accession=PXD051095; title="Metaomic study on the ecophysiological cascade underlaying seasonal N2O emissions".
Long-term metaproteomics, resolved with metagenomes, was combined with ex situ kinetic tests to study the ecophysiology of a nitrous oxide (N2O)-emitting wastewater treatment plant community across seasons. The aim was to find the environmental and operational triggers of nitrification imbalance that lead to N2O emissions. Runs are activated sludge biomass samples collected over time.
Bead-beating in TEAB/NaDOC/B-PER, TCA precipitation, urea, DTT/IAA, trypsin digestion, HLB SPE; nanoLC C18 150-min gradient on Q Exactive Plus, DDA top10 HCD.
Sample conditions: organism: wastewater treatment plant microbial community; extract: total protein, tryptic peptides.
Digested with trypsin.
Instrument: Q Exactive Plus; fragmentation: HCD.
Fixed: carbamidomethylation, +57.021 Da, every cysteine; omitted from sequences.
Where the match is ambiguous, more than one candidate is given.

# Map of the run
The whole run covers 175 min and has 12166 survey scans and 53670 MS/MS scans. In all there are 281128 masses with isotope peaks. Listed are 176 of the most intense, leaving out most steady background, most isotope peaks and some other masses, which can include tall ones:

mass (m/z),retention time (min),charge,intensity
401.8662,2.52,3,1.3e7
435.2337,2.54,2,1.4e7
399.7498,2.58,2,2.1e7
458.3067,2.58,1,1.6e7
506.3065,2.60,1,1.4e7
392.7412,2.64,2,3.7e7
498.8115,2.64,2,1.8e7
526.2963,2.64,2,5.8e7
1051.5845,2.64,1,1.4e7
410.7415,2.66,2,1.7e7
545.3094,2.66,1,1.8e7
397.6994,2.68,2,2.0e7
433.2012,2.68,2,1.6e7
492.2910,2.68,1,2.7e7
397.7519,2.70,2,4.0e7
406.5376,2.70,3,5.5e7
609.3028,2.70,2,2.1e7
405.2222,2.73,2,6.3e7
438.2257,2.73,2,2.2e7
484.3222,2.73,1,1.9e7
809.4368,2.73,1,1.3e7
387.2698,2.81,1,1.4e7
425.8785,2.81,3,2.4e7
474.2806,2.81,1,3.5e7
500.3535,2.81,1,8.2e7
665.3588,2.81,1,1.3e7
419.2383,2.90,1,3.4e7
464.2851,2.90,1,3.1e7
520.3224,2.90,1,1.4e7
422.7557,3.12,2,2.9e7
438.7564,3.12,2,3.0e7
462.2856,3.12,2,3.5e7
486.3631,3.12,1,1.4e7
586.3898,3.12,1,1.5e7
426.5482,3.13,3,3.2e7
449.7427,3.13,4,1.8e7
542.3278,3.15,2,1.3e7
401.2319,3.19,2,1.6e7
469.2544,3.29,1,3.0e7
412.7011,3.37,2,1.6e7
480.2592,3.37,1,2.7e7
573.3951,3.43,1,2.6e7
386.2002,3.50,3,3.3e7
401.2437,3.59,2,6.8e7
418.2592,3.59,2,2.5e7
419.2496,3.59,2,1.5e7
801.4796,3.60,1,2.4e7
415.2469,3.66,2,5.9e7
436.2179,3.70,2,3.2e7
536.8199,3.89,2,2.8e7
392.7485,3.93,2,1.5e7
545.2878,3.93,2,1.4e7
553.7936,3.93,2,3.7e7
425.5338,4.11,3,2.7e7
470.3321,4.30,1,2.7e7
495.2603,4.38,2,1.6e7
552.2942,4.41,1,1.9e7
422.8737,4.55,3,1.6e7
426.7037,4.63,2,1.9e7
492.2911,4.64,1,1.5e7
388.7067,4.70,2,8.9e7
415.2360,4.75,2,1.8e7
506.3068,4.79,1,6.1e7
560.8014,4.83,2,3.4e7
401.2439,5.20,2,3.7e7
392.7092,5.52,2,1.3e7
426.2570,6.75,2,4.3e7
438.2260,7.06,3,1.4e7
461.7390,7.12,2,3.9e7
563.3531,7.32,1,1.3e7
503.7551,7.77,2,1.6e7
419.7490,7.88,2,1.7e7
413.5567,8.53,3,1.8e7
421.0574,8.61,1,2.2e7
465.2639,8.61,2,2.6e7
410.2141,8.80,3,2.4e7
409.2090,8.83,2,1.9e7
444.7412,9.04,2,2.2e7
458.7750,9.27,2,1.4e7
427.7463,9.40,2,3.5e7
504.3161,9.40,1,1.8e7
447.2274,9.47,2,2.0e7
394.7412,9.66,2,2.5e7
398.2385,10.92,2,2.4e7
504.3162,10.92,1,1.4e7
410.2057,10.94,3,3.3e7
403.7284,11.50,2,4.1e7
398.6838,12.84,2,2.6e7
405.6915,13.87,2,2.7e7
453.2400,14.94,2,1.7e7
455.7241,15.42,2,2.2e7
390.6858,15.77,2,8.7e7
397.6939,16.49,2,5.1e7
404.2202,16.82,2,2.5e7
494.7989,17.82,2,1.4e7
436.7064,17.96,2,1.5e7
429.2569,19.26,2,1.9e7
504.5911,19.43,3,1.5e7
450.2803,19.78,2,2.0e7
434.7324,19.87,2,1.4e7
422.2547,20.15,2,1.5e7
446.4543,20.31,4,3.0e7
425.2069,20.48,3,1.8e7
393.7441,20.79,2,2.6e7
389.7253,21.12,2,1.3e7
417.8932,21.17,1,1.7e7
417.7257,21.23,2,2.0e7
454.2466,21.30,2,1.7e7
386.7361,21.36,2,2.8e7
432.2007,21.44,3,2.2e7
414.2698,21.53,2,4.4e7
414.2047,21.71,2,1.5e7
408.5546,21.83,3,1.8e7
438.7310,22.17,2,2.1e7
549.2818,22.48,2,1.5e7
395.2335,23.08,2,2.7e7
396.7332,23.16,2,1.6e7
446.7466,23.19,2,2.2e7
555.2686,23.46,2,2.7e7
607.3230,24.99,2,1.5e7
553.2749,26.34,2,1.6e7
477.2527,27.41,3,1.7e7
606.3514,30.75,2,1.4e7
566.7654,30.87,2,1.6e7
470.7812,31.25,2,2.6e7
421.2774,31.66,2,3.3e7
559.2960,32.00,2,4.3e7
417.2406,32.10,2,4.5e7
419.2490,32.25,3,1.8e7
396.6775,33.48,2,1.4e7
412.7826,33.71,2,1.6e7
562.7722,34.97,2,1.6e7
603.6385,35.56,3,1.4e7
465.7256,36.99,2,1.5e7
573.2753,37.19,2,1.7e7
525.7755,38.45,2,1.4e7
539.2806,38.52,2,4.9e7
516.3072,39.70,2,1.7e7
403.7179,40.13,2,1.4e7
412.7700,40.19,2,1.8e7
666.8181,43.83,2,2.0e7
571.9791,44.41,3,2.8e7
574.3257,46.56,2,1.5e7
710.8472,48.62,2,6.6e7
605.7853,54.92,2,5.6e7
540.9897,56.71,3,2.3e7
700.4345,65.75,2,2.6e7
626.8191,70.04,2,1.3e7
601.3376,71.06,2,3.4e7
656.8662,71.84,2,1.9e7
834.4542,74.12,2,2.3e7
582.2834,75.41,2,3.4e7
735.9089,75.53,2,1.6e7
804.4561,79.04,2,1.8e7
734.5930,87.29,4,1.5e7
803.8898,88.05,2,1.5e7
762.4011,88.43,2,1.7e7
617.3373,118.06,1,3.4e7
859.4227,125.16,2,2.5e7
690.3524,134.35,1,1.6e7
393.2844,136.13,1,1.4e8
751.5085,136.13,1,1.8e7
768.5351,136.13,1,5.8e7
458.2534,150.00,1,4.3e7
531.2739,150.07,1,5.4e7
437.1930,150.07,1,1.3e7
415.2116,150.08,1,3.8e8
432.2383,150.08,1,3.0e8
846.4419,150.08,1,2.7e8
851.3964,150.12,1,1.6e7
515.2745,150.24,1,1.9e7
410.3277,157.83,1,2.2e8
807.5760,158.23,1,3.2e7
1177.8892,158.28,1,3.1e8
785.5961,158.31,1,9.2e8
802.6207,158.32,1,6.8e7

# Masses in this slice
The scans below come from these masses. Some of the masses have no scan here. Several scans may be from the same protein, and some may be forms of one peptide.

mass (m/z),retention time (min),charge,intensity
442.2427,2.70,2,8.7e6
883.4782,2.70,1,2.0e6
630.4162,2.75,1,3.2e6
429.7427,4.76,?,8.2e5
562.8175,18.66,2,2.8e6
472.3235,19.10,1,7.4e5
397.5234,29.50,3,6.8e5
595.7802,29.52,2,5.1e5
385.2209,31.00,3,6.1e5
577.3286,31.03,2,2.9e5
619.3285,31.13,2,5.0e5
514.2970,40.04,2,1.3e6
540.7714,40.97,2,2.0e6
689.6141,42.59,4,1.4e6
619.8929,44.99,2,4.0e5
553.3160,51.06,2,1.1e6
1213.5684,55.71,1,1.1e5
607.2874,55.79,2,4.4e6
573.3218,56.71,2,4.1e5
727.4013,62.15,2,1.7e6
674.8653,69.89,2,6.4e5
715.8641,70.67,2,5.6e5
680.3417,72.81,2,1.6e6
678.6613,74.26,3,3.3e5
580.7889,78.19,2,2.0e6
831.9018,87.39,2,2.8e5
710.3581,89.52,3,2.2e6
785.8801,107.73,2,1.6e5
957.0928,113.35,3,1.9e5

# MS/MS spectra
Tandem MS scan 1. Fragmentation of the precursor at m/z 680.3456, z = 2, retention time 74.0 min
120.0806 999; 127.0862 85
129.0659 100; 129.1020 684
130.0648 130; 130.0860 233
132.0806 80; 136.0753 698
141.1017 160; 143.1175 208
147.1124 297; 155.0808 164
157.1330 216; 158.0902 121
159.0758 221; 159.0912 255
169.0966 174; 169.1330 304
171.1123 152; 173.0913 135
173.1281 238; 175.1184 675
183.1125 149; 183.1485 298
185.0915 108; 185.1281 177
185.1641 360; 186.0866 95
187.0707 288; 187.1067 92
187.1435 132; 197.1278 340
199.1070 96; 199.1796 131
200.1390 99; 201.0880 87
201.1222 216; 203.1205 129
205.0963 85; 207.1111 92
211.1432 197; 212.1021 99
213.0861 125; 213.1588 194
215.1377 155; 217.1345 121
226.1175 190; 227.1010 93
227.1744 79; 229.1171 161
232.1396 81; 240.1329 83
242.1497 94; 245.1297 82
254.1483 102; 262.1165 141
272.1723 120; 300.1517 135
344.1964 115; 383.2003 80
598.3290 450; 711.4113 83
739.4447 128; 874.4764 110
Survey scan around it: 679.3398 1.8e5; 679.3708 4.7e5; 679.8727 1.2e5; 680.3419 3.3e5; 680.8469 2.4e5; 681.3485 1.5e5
Likeliest peptide: DALDAYIPTPQR (firm)
Protein: a variant or close relative of Elongation factor Tu (tuf, A0ABX1TV32, Candidatus Accumulibacter)
Annotation: 136.0753 imm. Y, 158.0902 y1-NH3+, 159.0758 a2+, 175.1184 y1+, 187.0707 b2+, 300.1517 b3+, 383.2003 y3-NH3+, 598.3290 y5+, 711.4113 y6+, 874.4764 y7+

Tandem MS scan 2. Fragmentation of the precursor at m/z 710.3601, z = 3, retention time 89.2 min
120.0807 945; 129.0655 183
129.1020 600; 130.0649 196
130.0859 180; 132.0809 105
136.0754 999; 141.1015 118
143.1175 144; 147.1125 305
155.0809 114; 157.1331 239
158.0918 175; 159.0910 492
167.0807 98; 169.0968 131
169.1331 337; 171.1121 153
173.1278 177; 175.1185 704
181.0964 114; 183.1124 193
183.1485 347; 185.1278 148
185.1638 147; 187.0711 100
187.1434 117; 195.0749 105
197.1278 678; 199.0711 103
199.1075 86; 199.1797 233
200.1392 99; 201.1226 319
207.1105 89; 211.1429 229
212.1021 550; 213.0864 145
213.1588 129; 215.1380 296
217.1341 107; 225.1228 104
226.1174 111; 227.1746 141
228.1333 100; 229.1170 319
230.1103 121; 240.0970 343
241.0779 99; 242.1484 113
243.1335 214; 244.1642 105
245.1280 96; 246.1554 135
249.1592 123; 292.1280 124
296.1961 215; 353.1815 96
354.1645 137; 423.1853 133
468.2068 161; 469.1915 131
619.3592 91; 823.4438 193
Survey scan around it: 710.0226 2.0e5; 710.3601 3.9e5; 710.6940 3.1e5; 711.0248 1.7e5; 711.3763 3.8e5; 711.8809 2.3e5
Likeliest peptide: QELDLYQCVRPIQYFR selected as M+1 (tentative)
Protein: Isocitrate dehydrogenase [NADP] (icd, A0A080LXJ8, Candidatus Accumulibacter), if the peptide is right
Annotation: 120.0807 imm. F, 136.0754 imm. Y, 158.0918 y1-NH3+, 175.1185 y1+, 230.1103 a2+, 240.0970 b2-H2O+, 241.0779 b2-NH3+, 243.1335 y3++, 353.1815 b3-H2O+, 354.1645 b3-NH3+, 468.2068 b4-H2O+, 469.1915 b4-NH3+, 823.4438 y6+

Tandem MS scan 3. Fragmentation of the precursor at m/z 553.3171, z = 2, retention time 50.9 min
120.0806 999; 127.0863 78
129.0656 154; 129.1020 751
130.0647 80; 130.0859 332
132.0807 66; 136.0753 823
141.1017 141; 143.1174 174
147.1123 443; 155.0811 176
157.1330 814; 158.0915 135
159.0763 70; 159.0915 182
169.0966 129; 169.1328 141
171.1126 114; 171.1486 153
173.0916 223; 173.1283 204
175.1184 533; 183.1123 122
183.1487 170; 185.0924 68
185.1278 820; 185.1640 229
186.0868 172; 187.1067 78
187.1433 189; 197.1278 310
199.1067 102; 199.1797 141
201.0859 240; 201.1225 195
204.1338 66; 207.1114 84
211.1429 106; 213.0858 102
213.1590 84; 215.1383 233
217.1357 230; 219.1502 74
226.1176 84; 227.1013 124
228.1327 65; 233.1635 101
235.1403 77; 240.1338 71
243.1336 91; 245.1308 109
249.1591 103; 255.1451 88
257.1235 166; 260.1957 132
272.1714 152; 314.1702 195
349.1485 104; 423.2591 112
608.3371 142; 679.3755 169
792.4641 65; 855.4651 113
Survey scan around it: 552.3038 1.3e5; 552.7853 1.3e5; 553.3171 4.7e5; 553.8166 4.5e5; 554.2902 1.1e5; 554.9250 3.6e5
Likeliest peptide: LAEIAGQYLK (firm)
Protein: a variant or close relative of Single-stranded DNA-binding protein (ssb, A0A080LSC8, Candidatus Accumulibacter)
Annotation: 129.1020 y1-H2O+, 130.0859 y1-NH3+, 136.0753 imm. Y, 147.1123 y1+, 157.1330 a2+, 185.1278 b2+, 257.1235 AGQ internal, 260.1957 y2+, 314.1702 b3+, 349.1485 GQY internal, 423.2591 y3+, 608.3371 y5+, 679.3755 y6+, 792.4641 y7+

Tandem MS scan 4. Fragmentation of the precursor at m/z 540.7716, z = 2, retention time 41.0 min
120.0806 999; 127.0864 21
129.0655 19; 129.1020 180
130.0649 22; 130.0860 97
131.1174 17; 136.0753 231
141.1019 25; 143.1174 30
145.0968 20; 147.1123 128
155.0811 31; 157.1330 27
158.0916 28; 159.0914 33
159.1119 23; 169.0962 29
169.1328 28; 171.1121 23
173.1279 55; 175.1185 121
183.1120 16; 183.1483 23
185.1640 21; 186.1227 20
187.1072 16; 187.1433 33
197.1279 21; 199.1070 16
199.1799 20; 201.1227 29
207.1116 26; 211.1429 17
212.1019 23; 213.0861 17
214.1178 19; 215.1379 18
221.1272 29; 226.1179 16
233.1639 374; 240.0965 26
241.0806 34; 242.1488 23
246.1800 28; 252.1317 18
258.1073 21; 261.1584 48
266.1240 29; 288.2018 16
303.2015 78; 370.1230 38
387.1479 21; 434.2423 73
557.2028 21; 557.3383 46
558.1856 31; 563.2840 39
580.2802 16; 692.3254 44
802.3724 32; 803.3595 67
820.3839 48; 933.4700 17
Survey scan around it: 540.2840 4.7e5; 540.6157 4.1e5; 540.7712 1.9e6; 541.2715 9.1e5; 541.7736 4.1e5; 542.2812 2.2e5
Likeliest peptide: FLQEEMGVK (firm)
Protein: Isocitrate dehydrogenase [NADP] (icd, A0A080LXJ8, Candidatus Accumulibacter)
Annotation: 120.0806 imm. F, 129.1020 y1-H2O+, 130.0860 y1-NH3+, 147.1123 y1+, 233.1639 a2+, 240.0965 QE-H2O internal, 242.1488 LQ internal, 246.1800 y2+, 258.1073 QE internal, 261.1584 b2+, 303.2015 y3+, 387.1479 QEE internal, 434.2423 y4+, 563.2840 y5+, 692.3254 y6+, 802.3724 y7-H2O+, 803.3595 y7-NH3+, 820.3839 y7+, 933.4700 y8+

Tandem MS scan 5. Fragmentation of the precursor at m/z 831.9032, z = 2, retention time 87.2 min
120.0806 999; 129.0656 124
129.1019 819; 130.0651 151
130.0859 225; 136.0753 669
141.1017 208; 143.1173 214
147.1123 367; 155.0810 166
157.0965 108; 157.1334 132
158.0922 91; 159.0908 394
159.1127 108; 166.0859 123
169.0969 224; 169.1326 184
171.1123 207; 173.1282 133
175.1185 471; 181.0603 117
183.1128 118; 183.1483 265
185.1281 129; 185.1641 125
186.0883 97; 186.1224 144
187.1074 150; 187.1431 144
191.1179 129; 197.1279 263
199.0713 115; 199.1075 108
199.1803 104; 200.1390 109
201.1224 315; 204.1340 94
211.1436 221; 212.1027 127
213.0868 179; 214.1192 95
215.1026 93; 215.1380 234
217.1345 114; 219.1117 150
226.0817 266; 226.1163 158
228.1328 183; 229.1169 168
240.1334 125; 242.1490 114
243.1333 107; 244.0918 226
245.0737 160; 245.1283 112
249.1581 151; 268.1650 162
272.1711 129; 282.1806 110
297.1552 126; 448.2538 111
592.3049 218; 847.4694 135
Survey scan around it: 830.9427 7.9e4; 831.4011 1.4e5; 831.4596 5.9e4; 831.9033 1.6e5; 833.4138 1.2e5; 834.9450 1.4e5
Likeliest peptide: ENVDEDIAAIGSGPFK selected as M+1 (tentative)
Protein: Lactoylglutathione lyase (CRU78_04270, A0A6A7RQF7, Candidatus Accumulibacter), if the peptide is right
Annotation: 120.0806 imm. F, 129.1019 y1-H2O+, 130.0859 y1-NH3+, 147.1123 y1+, 226.0817 b2-H2O+, 242.1490 AIG internal, 244.0918 b2+, 448.2538 y4+, 592.3049 y6+, 847.4694 y9+

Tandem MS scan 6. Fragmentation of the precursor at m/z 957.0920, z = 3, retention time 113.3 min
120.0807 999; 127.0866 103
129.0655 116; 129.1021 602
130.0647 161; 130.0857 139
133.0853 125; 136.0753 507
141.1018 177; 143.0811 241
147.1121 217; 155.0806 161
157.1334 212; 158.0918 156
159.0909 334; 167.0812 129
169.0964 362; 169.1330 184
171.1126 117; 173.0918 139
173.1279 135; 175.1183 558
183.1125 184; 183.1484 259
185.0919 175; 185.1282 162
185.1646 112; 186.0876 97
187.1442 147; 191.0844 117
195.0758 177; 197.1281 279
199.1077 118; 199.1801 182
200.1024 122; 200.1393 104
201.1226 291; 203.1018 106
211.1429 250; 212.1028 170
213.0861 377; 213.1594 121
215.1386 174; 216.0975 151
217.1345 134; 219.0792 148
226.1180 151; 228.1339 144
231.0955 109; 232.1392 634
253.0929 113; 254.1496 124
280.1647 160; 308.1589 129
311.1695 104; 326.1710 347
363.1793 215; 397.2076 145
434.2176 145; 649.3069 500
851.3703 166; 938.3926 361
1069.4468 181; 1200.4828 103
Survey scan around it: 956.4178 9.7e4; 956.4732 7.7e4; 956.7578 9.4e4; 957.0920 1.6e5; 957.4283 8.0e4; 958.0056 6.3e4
Likeliest peptide: ETIAAEDILHDMGAISMMSSDSQAMGR selected as M+2 (good)
Protein: Urease subunit alpha (ureC, A0A285BW55, Nitrosomonas ureae)
Annotation: 158.0918 y1-NH3+, 175.1183 y1+, 203.1018 a2+, 213.0861 b2-H2O+, 231.0955 b2+, 232.1392 y2+, 326.1710 b3-H2O+, 363.1793 y3+, 397.2076 b4-H2O+, 434.2176 y4+, 649.3069 y6+, 851.3703 y8+, 938.3926 y9+, 1069.4468 y10+, 1200.4828 y11+

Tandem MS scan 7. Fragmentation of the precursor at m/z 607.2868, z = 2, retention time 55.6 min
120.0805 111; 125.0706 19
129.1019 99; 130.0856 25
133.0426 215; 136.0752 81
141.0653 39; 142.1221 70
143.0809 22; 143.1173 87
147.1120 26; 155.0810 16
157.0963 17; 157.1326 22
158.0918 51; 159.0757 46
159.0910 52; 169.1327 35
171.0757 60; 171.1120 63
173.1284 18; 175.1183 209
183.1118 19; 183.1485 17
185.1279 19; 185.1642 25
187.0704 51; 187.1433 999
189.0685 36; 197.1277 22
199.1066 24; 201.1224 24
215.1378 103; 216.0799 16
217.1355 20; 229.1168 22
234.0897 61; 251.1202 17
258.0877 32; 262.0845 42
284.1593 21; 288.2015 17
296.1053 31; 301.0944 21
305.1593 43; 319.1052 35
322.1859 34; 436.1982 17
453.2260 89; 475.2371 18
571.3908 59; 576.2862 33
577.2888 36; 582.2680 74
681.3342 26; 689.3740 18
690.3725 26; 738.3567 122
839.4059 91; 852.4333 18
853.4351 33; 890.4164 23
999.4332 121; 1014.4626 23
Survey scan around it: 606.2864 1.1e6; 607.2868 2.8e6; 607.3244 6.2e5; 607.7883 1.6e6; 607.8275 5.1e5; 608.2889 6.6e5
Likeliest peptide: TICTGVEMFR (firm)
Protein: Elongation factor Tu (tuf, A0ABX1TV32, Candidatus Accumulibacter)
Annotation: 120.0805 imm. F, 129.1019 GV-CO internal, 133.0426 imm. C(cam), 141.0653 TG-H2O internal, 157.0963 GV internal, 158.0918 y1-NH3+, 159.0757 TG internal, 175.1183 y1+, 187.1433 a2+, 197.1277 b2-H2O+, 201.1224 VE-CO internal, 215.1378 b2+, 229.1168 VE internal, 234.0897 CT-CO internal, 262.0845 CT internal, 301.0944 CTG-H2O internal, 305.1593 y2-NH3+, 319.1052 CTG internal, 322.1859 y2+, 436.1982 y3-NH3+, 453.2260 y3+, 582.2680 y4+, 681.3342 y5+, 738.3567 y6+, 839.4059 y7+, 999.4332 y8+

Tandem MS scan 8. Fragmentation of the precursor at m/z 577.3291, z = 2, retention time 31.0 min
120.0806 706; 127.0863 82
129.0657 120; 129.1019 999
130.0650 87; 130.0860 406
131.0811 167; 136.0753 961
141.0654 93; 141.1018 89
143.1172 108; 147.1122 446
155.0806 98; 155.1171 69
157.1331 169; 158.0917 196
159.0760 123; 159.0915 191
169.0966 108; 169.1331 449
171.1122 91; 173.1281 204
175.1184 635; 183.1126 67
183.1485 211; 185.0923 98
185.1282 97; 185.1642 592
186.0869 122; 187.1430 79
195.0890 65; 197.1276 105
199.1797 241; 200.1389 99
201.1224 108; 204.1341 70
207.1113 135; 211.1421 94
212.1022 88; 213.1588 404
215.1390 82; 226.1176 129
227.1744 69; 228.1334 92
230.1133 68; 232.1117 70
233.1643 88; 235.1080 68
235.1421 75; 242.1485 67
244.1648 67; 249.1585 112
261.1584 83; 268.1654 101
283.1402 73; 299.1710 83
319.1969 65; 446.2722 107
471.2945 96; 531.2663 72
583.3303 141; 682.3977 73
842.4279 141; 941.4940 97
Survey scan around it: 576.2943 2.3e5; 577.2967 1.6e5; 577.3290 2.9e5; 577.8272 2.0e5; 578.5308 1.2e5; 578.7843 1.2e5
Likeliest peptide: VLVCVHGLTR (firm)
Protein: Alpha/beta hydrolase (CRU78_00680, A0A6A7RPJ6, Candidatus Accumulibacter)
Annotation: 158.0917 y1-NH3+, 175.1184 y1+, 185.1642 a2+, 213.1588 b2+, 446.2722 y4+, 583.3303 y5+, 682.3977 y6+, 842.4279 y7+, 941.4940 y8+

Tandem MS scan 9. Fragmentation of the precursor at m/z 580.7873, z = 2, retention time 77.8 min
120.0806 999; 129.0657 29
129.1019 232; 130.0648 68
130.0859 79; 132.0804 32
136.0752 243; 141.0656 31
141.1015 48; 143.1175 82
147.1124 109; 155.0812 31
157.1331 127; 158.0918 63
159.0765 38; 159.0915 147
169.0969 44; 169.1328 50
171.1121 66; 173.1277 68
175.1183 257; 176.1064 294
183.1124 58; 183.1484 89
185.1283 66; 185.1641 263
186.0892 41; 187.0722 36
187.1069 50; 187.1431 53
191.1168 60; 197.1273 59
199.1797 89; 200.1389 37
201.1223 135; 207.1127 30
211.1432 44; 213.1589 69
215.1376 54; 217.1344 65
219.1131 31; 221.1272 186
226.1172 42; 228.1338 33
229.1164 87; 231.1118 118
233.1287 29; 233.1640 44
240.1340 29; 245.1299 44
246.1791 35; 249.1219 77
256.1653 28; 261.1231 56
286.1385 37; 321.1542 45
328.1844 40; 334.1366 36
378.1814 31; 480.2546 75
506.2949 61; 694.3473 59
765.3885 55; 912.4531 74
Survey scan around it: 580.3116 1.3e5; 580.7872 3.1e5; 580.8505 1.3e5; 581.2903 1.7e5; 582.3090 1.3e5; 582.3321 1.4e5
Likeliest peptide: FTFADVAAYR (firm)
Protein: Cation acetate symporter (E4Q23_08125, A0ABX1TY10, Candidatus Accumulibacter)
Annotation: 120.0806 imm. F, 136.0752 imm. Y, 158.0918 y1-NH3+, 175.1183 y1+, 221.1272 a2+, 231.1118 b2-H2O+, 249.1219 b2+, 286.1385 ADV internal, 321.1542 y2-NH3+, 334.1366 FAD internal, 378.1814 b3-H2O+, 480.2546 y4+, 694.3473 y6+, 765.3885 y7+, 912.4531 y8+

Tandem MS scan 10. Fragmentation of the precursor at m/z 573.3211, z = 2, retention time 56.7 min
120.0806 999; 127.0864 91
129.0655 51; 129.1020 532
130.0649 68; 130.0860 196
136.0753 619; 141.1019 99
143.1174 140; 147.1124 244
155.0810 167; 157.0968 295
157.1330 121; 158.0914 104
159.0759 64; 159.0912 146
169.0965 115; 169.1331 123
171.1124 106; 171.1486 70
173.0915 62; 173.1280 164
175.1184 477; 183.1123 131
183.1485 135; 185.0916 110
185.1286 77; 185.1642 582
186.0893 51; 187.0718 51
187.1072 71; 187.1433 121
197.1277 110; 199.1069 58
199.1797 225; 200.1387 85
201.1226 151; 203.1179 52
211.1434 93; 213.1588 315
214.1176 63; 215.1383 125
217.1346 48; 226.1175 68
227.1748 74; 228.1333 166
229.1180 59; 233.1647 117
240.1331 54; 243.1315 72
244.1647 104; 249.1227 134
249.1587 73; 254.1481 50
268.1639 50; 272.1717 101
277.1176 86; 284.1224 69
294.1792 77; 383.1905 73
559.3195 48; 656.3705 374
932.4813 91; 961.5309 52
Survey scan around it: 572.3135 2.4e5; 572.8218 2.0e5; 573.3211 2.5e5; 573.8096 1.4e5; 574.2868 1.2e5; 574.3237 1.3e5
Likeliest peptide: VLFEPGEVVR selected as M+1 (fair)
Protein: Transcription termination/antitermination protein NusG (nusG, A0A5S4EJG4, Candidatus Accumulibacter), if the peptide is right
Annotation: 120.0806 imm. F, 158.0914 y1-NH3+, 175.1184 y1+, 185.1642 a2+, 213.1588 b2+, 284.1224 EPG internal, 383.1905 PGEV internal, 559.3195 y5+, 656.3705 y6+, 932.4813 y8+

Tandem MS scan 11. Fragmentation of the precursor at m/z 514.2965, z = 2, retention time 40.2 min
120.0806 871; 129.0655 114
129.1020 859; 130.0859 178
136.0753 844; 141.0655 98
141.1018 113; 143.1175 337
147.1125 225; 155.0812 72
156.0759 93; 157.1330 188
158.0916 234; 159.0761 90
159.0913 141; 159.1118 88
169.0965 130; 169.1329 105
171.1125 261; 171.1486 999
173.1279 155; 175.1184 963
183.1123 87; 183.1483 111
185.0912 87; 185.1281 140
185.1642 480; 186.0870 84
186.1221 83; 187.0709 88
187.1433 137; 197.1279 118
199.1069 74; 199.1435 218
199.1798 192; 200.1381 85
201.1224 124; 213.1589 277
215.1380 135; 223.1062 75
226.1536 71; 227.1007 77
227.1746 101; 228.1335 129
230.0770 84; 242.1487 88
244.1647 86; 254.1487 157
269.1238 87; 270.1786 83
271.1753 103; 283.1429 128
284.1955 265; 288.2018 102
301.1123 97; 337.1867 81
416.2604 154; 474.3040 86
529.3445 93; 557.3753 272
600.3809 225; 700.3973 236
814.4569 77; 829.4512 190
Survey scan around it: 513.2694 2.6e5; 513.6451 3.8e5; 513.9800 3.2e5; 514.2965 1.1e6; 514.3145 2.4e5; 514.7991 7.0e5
Likeliest peptide: VVNDALGALR (firm)
Protein: Aspartate--tRNA(Asp/Asn) ligase (aspS, A0ABX1TZM5, Candidatus Accumulibacter)
Annotation: 158.0916 y1-NH3+, 171.1486 a2+, 175.1184 y1+, 199.1435 b2+, 242.1487 ALG internal, 271.1753 y2-NH3+, 288.2018 y2+, 301.1123 NDA internal, 416.2604 y4+, 529.3445 y5+, 600.3809 y6+, 829.4512 y8+

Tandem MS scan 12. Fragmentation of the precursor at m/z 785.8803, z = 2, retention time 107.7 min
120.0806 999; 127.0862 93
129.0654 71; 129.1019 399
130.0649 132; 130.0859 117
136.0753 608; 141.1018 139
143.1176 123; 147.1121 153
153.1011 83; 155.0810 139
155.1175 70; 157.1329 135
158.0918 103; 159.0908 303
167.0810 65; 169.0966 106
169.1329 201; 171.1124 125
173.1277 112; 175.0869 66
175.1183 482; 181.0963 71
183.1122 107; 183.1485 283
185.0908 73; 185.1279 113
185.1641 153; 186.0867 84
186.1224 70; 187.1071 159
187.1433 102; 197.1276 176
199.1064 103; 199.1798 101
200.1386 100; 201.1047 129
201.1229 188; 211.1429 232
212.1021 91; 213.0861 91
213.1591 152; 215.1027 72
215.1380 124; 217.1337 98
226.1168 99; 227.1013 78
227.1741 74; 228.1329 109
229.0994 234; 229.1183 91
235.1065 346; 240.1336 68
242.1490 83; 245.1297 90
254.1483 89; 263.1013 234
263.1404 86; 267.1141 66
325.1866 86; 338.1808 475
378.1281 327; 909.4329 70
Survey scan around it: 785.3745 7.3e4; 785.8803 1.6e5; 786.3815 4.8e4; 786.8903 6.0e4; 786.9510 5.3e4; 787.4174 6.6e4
Likeliest peptide: DFDVLANALASDYR selected as M+1 (speculative)
Protein: Alpha/beta hydrolase (CRU78_00680, A0A6A7RPJ6, Candidatus Accumulibacter), if the peptide is right
Annotation: 120.0806 imm. F, 136.0753 imm. Y, 158.0918 y1-NH3+, 175.1183 y1+, 235.1065 a2+, 263.1013 b2+, 338.1808 y2+, 378.1281 b3+, 909.4329 y8+

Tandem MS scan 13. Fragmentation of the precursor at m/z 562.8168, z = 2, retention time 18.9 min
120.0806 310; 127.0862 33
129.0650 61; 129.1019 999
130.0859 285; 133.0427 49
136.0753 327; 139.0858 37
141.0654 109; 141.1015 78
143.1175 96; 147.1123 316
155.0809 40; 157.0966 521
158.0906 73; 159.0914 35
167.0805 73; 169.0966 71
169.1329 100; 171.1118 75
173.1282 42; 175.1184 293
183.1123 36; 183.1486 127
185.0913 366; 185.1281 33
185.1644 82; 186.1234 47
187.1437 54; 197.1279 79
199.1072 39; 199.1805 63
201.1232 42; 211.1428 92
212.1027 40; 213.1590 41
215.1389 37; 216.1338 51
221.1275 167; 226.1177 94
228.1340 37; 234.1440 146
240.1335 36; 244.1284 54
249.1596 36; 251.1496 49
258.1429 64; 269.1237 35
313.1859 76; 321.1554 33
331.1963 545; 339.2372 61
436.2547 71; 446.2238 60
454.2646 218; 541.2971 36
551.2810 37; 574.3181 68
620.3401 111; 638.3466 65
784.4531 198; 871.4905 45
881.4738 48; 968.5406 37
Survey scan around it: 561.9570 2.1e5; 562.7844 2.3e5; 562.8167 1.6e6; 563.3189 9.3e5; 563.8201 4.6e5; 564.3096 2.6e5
Likeliest peptide: GVPSPLKDPSK (firm)
Protein: Isocitrate dehydrogenase [NADP] (icd, A0A080LXJ8, Candidatus Accumulibacter)
Annotation: 129.1019 a2+, 130.0859 y1-NH3+, 139.0858 b2-H2O+, 147.1123 y1+, 157.0966 b2+, 167.0805 PS-H2O internal, 169.1329 VP-CO internal, 183.1486 PL-CO internal, 185.0913 PS internal, 197.1279 VP internal, 211.1428 PL internal, 216.1338 y2-H2O+, 234.1440 y2+, 244.1284 KD internal, 313.1859 y3-H2O+, 331.1963 y3+, 339.2372 PLK internal, 446.2238 y4+, 454.2646 PLKD internal, 574.3181 y5+, 638.3466 PSPLKD internal, 784.4531 y7+, 871.4905 y8+, 968.5406 y9+

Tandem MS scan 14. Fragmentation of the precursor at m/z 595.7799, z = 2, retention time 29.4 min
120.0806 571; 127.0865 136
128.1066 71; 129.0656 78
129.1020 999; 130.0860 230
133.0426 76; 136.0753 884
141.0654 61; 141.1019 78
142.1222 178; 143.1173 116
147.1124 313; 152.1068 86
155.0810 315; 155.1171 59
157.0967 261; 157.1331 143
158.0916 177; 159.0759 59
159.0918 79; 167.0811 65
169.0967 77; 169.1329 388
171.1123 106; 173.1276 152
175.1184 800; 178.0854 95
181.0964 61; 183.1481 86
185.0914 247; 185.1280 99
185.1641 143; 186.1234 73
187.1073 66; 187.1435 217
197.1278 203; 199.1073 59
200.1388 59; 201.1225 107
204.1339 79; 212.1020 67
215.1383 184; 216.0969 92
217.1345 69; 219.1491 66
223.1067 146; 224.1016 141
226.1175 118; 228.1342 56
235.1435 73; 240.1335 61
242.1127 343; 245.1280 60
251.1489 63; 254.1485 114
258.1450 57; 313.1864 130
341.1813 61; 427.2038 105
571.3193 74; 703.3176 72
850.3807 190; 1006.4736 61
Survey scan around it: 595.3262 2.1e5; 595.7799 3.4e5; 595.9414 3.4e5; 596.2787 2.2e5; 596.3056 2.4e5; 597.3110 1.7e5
Likeliest peptide: SPGVFFEHDR (firm)
Protein: DNA-directed RNA polymerase subunit beta (rpoB, A0A286AGB9, Nitrosomonas ureae)
Annotation: 120.0806 imm. F, 157.0967 a2+, 158.0916 y1-NH3+, 167.0811 b2-H2O+, 175.1184 y1+, 185.0914 b2+, 224.1016 b3-H2O+, 242.1127 b3+, 254.1485 PGV internal, 313.1864 a4+, 341.1813 b4+, 427.2038 y3+, 703.3176 y5+, 850.3807 y6+, 1006.4736 y8+

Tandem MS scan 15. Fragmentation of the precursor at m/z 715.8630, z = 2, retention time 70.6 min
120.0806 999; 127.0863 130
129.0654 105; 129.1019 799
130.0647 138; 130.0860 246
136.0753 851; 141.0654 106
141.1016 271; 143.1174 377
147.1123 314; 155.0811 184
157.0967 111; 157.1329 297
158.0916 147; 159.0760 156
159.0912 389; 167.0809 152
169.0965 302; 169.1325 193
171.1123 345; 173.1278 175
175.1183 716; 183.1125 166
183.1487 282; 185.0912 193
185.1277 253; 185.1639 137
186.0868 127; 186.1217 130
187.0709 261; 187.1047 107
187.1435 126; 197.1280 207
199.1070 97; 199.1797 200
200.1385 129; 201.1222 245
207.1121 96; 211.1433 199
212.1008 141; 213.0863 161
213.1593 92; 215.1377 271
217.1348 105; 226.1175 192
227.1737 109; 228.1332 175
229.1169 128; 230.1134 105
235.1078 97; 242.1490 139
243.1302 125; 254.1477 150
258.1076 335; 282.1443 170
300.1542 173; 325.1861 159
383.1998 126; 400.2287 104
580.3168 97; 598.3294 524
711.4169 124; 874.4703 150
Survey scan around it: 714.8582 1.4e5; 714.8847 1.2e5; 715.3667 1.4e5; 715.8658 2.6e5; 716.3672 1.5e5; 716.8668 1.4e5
Against scan 1, this peptide measures about 71.03 Da heavier. Shared peaks include that scan's y1+, y5+, y6+ and y7+. Shifted by that mass: scan 1's b2+ to 258.1076 (b3+ here).
Likeliest peptide: ADALDAYIPTPQR (firm)
Protein: a variant or close relative of Elongation factor Tu (tuf, A0ABX1TV32, Candidatus Accumulibacter)
Annotation: 136.0753 imm. Y, 158.0916 y1-NH3+, 159.0760 a2+, 175.1183 y1+, 187.0709 b2+, 230.1134 a3+, 258.1076 b3+, 300.1542 DAL internal, 383.1998 y3-NH3+, 400.2287 y3+, 580.3168 y5-H2O+, 598.3294 y5+, 711.4169 y6+, 874.4703 y7+

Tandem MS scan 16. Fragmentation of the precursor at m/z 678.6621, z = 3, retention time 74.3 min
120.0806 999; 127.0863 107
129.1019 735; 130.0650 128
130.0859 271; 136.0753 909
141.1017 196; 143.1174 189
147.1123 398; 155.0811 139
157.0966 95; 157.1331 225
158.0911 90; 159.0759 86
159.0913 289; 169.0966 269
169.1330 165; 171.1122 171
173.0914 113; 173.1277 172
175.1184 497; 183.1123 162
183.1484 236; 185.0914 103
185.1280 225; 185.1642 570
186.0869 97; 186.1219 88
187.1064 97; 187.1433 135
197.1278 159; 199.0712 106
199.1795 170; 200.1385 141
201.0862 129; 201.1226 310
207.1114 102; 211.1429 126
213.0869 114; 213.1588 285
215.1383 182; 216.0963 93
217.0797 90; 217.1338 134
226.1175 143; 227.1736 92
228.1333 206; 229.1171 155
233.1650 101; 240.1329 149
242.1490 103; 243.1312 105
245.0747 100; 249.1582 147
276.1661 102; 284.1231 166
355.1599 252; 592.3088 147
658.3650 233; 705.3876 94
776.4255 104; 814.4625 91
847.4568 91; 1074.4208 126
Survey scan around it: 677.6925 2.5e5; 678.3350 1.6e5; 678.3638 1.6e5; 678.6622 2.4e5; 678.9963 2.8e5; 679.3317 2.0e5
Likeliest peptide: SERENVDEDIAAIGSGPFK (good)
Protein: Lactoylglutathione lyase (CRU78_04270, A0A6A7RQF7, Candidatus Accumulibacter)
Annotation: 120.0806 imm. F, 129.1019 y1-H2O+, 130.0859 y1-NH3+, 147.1123 y1+, 199.0712 b2-H2O+, 217.0797 b2+, 276.1661 y2-H2O+, 592.3088 y6+, 705.3876 y7+, 776.4255 y8+, 847.4568 y9+, 1074.4208 b9+

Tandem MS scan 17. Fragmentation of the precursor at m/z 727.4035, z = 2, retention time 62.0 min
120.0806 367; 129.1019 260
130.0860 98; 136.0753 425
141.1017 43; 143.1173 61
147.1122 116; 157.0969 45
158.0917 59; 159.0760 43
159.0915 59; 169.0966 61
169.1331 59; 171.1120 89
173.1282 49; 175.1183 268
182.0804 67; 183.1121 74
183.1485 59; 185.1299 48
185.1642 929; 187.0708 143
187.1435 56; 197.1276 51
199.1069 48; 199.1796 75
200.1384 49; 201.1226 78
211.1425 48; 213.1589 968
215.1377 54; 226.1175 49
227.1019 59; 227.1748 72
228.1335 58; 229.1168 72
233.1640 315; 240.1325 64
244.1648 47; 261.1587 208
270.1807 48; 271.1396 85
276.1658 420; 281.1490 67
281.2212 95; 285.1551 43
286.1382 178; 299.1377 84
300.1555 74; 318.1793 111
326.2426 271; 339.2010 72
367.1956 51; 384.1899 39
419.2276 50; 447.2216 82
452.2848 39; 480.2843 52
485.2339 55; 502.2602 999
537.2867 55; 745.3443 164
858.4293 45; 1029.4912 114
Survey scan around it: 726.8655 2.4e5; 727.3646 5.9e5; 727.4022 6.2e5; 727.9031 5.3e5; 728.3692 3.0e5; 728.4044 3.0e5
Likeliest peptide: VILVGNLGADPETR (firm)
Protein: Single-stranded DNA-binding protein (ssb, A0A080LSC8, Candidatus Accumulibacter)
Annotation: 129.1019 VG-CO internal, 143.1173 LG-CO internal, 157.0969 VG internal, 158.0917 y1-NH3+, 159.0760 AD-CO internal, 171.1120 LG internal, 175.1183 y1+, 185.1642 a2+, 187.0708 AD internal, 199.1069 PE-CO internal, 199.1796 IL-CO internal, 200.1384 NL-CO internal, 213.1589 b2+, 227.1019 PE internal, 227.1748 IL internal, 228.1335 NL internal, 270.1807 LVG internal, 271.1396 VGN internal, 276.1658 y2+, 285.1551 GNL internal, 326.2426 b3+, 485.2339 y4-NH3+, 502.2602 y4+, 745.3443 y7+, 858.4293 y8+, 1029.4912 y10+

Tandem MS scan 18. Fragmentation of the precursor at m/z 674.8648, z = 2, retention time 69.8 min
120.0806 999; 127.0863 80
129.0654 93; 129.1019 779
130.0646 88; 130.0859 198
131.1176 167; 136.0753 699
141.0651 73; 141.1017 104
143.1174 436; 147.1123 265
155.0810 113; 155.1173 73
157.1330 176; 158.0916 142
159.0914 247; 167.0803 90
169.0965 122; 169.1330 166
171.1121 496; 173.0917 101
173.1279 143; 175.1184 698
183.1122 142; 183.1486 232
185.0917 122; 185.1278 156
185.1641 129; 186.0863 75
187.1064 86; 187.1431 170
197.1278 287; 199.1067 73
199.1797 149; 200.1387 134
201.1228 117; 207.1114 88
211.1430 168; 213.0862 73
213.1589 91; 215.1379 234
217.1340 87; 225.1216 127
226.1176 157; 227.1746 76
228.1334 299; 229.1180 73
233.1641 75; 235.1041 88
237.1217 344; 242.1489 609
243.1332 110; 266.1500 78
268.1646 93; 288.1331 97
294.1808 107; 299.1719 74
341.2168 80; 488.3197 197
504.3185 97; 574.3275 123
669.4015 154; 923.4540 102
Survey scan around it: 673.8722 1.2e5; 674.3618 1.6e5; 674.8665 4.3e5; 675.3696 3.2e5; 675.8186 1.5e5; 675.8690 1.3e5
Likeliest peptide: GLALAYADAIGGTR (fair)
Protein: Ketol-acid reductoisomerase (NADP(+)) (ilvC, R4Z453, Candidatus Neomicrothrix), if the peptide is right
Annotation: 136.0753 imm. Y, 143.1174 a2+, 158.0916 y1-NH3+, 171.1121 b2+, 175.1184 y1+, 228.1334 IGG internal, 242.1489 b3+, 299.1719 AIGG internal, 574.3275 y6+, 923.4540 y9+

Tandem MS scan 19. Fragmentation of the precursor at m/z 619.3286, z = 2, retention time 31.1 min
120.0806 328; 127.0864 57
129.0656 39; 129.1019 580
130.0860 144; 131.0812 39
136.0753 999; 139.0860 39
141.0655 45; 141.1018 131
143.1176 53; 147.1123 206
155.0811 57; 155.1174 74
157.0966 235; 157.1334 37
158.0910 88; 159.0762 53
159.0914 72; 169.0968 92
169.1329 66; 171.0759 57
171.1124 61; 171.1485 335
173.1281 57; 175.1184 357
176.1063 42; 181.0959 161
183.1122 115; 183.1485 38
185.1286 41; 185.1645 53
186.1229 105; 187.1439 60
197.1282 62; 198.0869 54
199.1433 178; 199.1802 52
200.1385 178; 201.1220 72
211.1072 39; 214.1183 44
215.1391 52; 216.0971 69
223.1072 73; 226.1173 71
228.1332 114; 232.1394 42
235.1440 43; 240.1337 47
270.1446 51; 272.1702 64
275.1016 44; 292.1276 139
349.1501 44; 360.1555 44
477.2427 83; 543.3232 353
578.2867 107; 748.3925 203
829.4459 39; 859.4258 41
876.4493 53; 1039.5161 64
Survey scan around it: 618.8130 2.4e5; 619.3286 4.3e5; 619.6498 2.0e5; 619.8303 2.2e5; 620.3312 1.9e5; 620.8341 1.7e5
Likeliest peptide: VVYQGLTGSTGR (firm)
Protein: Succinate--CoA ligase [ADP-forming] subunit alpha (sucD, R4YWU6, Candidatus Neomicrothrix)
Annotation: 136.0753 imm. Y, 158.0910 y1-NH3+, 171.1485 a2+, 175.1184 y1+, 199.1433 b2+, 232.1394 y2+, 349.1501 YQG internal, 477.2427 y5+, 578.2867 y6+, 748.3925 y8+, 859.4258 y9-NH3+, 876.4493 y9+, 1039.5161 y10+

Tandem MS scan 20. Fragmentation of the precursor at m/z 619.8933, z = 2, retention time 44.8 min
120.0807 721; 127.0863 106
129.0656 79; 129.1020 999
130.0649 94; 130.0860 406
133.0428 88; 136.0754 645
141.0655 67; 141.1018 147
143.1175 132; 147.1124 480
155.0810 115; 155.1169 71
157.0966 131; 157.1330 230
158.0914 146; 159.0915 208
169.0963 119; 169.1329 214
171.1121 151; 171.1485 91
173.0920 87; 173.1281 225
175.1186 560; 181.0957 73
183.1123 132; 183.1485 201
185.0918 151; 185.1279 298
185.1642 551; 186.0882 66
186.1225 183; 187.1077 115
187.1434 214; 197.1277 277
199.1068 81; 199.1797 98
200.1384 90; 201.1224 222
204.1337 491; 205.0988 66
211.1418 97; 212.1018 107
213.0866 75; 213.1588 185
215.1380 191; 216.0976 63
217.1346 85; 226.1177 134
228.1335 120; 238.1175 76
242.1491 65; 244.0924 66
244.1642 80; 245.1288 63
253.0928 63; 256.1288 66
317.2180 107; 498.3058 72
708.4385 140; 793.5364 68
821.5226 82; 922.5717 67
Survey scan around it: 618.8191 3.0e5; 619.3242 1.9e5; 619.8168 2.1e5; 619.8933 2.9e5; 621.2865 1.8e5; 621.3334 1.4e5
Likeliest peptide: RVIEPIITLGK (firm)
Protein: Large ribosomal subunit protein bL17 (rplQ, A0A5S4EKZ6, Candidatus Accumulibacter)
Annotation: 129.1020 y1-H2O+, 130.0860 y1-NH3+, 147.1124 y1+, 186.1225 y2-H2O+, 187.1077 y2-NH3+, 204.1337 y2+, 317.2180 y3+, 498.3058 b4+, 708.4385 b6+, 821.5226 b7+, 922.5717 b8+

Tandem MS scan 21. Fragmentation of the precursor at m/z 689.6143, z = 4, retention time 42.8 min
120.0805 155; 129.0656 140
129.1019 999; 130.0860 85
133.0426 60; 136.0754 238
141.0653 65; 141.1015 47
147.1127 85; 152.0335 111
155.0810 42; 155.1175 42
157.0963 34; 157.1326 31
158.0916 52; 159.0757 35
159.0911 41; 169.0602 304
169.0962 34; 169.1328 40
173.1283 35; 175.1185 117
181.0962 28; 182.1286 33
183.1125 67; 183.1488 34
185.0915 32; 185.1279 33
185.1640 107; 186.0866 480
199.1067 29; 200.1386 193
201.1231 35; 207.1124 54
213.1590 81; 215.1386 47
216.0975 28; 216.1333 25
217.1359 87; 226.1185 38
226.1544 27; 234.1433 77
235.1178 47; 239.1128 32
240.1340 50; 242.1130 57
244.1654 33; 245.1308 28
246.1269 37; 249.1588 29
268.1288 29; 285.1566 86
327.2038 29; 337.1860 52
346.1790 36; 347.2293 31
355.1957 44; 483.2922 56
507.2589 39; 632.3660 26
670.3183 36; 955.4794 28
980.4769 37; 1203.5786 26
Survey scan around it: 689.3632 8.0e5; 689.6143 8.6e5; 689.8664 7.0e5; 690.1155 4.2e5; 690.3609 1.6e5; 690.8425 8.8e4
Likeliest peptide: GQVLAKPGSIKPHTHFTGEVYCLSK selected as M+1 (good)
Protein: a variant or close relative of Elongation factor Tu (tuf, A0ABX1TV32, Candidatus Accumulibacter)
Annotation: 120.0805 imm. F, 129.1019 y1-H2O+, 130.0860 y1-NH3+, 133.0426 imm. C(cam), 136.0754 imm. Y, 147.1127 y1+, 158.0916 a2+, 169.0602 b2-NH3+, 186.0866 b2+, 216.1333 y2-H2O+, 234.1433 y2+, 242.1130 PGS internal, 245.1308 y4-H2O++, 268.1288 b3-NH3+, 285.1566 b3+, 347.2293 y3+, 355.1957 PGSI internal, 483.2922 PGSIK internal, 507.2589 y4+, 670.3183 y5+, 1203.5786 y10+

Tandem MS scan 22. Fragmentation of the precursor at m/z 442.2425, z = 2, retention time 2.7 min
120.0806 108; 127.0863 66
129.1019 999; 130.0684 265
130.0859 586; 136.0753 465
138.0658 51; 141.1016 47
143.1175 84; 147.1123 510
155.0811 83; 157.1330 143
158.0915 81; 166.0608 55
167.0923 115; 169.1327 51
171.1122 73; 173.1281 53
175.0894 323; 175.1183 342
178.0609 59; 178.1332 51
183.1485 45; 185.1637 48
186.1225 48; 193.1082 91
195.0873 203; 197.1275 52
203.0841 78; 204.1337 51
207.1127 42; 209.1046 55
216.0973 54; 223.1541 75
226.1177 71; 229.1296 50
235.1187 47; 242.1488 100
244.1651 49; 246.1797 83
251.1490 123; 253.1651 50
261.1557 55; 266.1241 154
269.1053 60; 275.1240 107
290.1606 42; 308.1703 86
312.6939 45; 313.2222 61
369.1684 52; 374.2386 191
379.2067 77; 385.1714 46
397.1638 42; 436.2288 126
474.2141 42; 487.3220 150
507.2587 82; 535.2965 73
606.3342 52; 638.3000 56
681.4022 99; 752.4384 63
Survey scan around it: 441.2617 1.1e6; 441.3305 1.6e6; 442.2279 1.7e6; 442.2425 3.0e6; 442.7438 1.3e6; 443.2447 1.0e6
Likeliest peptide: MAGHLGAVK (firm)
Protein: Large ribosomal subunit protein uL3 (rplC, A0A084Y6J1, Candidatus Accumulibacter)
Annotation: 129.1019 y1-H2O+, 130.0859 y1-NH3+, 147.1123 y1+, 175.0894 a2+, 203.0841 b2+, 242.1488 LGA internal, 244.1651 y5++, 246.1797 y2+, 266.1241 AGH internal, 308.1703 GHL internal, 312.6939 y6++, 369.1684 a4+, 374.2386 y4+, 379.2067 AGHL internal, 397.1638 b4+, 487.3220 y5+, 638.3000 b7+, 681.4022 y7+, 752.4384 y8+

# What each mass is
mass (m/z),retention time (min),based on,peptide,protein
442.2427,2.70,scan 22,MAGHLGAVK,rplC
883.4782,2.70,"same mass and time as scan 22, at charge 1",MAGHLGAVK,rplC
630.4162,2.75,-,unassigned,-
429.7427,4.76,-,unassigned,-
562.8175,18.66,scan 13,GVPSPLKDPSK,icd
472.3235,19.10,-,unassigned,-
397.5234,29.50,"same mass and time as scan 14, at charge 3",SPGVFFEHDR,rpoB
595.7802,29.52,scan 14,SPGVFFEHDR,rpoB
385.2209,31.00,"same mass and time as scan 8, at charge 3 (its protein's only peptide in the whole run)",VLVCVHGLTR,Alpha/beta hydrolase (A0A6A7RPJ6) (rests on one peptide)
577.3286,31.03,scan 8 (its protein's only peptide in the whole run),VLVCVHGLTR,Alpha/beta hydrolase (A0A6A7RPJ6) (rests on one peptide)
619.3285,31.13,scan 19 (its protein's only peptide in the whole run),VVYQGLTGSTGR,sucD (rests on one peptide)
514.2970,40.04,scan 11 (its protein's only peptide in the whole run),VVNDALGALR,aspS (rests on one peptide)
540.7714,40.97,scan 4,FLQEEMGVK,icd
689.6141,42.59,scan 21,GQVLAKPGSIKPHTHFTGEVYCLSK selected as M+1,a variant or close relative of tuf
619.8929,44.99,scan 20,RVIEPIITLGK,rplQ
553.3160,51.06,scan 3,LAEIAGQYLK,a variant or close relative of ssb
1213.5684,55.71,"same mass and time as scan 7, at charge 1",TICTGVEMFR,tuf
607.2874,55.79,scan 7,TICTGVEMFR,tuf
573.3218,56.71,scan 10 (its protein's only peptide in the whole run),VLFEPGEVVR selected as M+1 (uncertain),"nusG, if the peptide is right (rests on one peptide)"
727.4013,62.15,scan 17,VILVGNLGADPETR,ssb
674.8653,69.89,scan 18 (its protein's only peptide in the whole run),GLALAYADAIGGTR (uncertain),"ilvC, if the peptide is right (rests on one peptide)"
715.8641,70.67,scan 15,ADALDAYIPTPQR,a variant or close relative of tuf
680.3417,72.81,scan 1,DALDAYIPTPQR,a variant or close relative of tuf
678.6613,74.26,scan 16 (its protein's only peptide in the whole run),SERENVDEDIAAIGSGPFK,Lactoylglutathione lyase (A0A6A7RQF7) (rests on one peptide)
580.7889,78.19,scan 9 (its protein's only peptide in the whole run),FTFADVAAYR,Cation acetate symporter (A0ABX1TY10) (rests on one peptide)
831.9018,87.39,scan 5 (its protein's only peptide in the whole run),ENVDEDIAAIGSGPFK selected as M+1 (uncertain),"Lactoylglutathione lyase (A0A6A7RQF7), if the peptide is right (rests on one peptide)"
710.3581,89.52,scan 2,QELDLYQCVRPIQYFR selected as M+1 (uncertain),"icd, if the peptide is right"
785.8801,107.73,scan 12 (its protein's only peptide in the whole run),DFDVLANALASDYR selected as M+1 (only a guess),"Alpha/beta hydrolase (A0A6A7RPJ6), if the peptide is right (rests on one peptide)"
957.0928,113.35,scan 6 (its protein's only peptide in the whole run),ETIAAEDILHDMGAISMMSSDSQAMGR selected as M+2,ureC (rests on one peptide)

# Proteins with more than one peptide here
- Scans 1, 7, 15 and 21: 4 peptides of Elongation factor Tu (tuf, A0ABX1TV32, Candidatus Accumulibacter) or of its close relatives.
- Scans 3 and 17: 2 peptides of Single-stranded DNA-binding protein (ssb, A0A080LSC8, Candidatus Accumulibacter) or of its close relatives.
- Scans 4 and 13: 2 peptides of Isocitrate dehydrogenase [NADP] (icd, A0A080LXJ8, Candidatus Accumulibacter). These scans cover residues 134-144 and 176-184 of its 409 residues. Scan 2 may belong here too.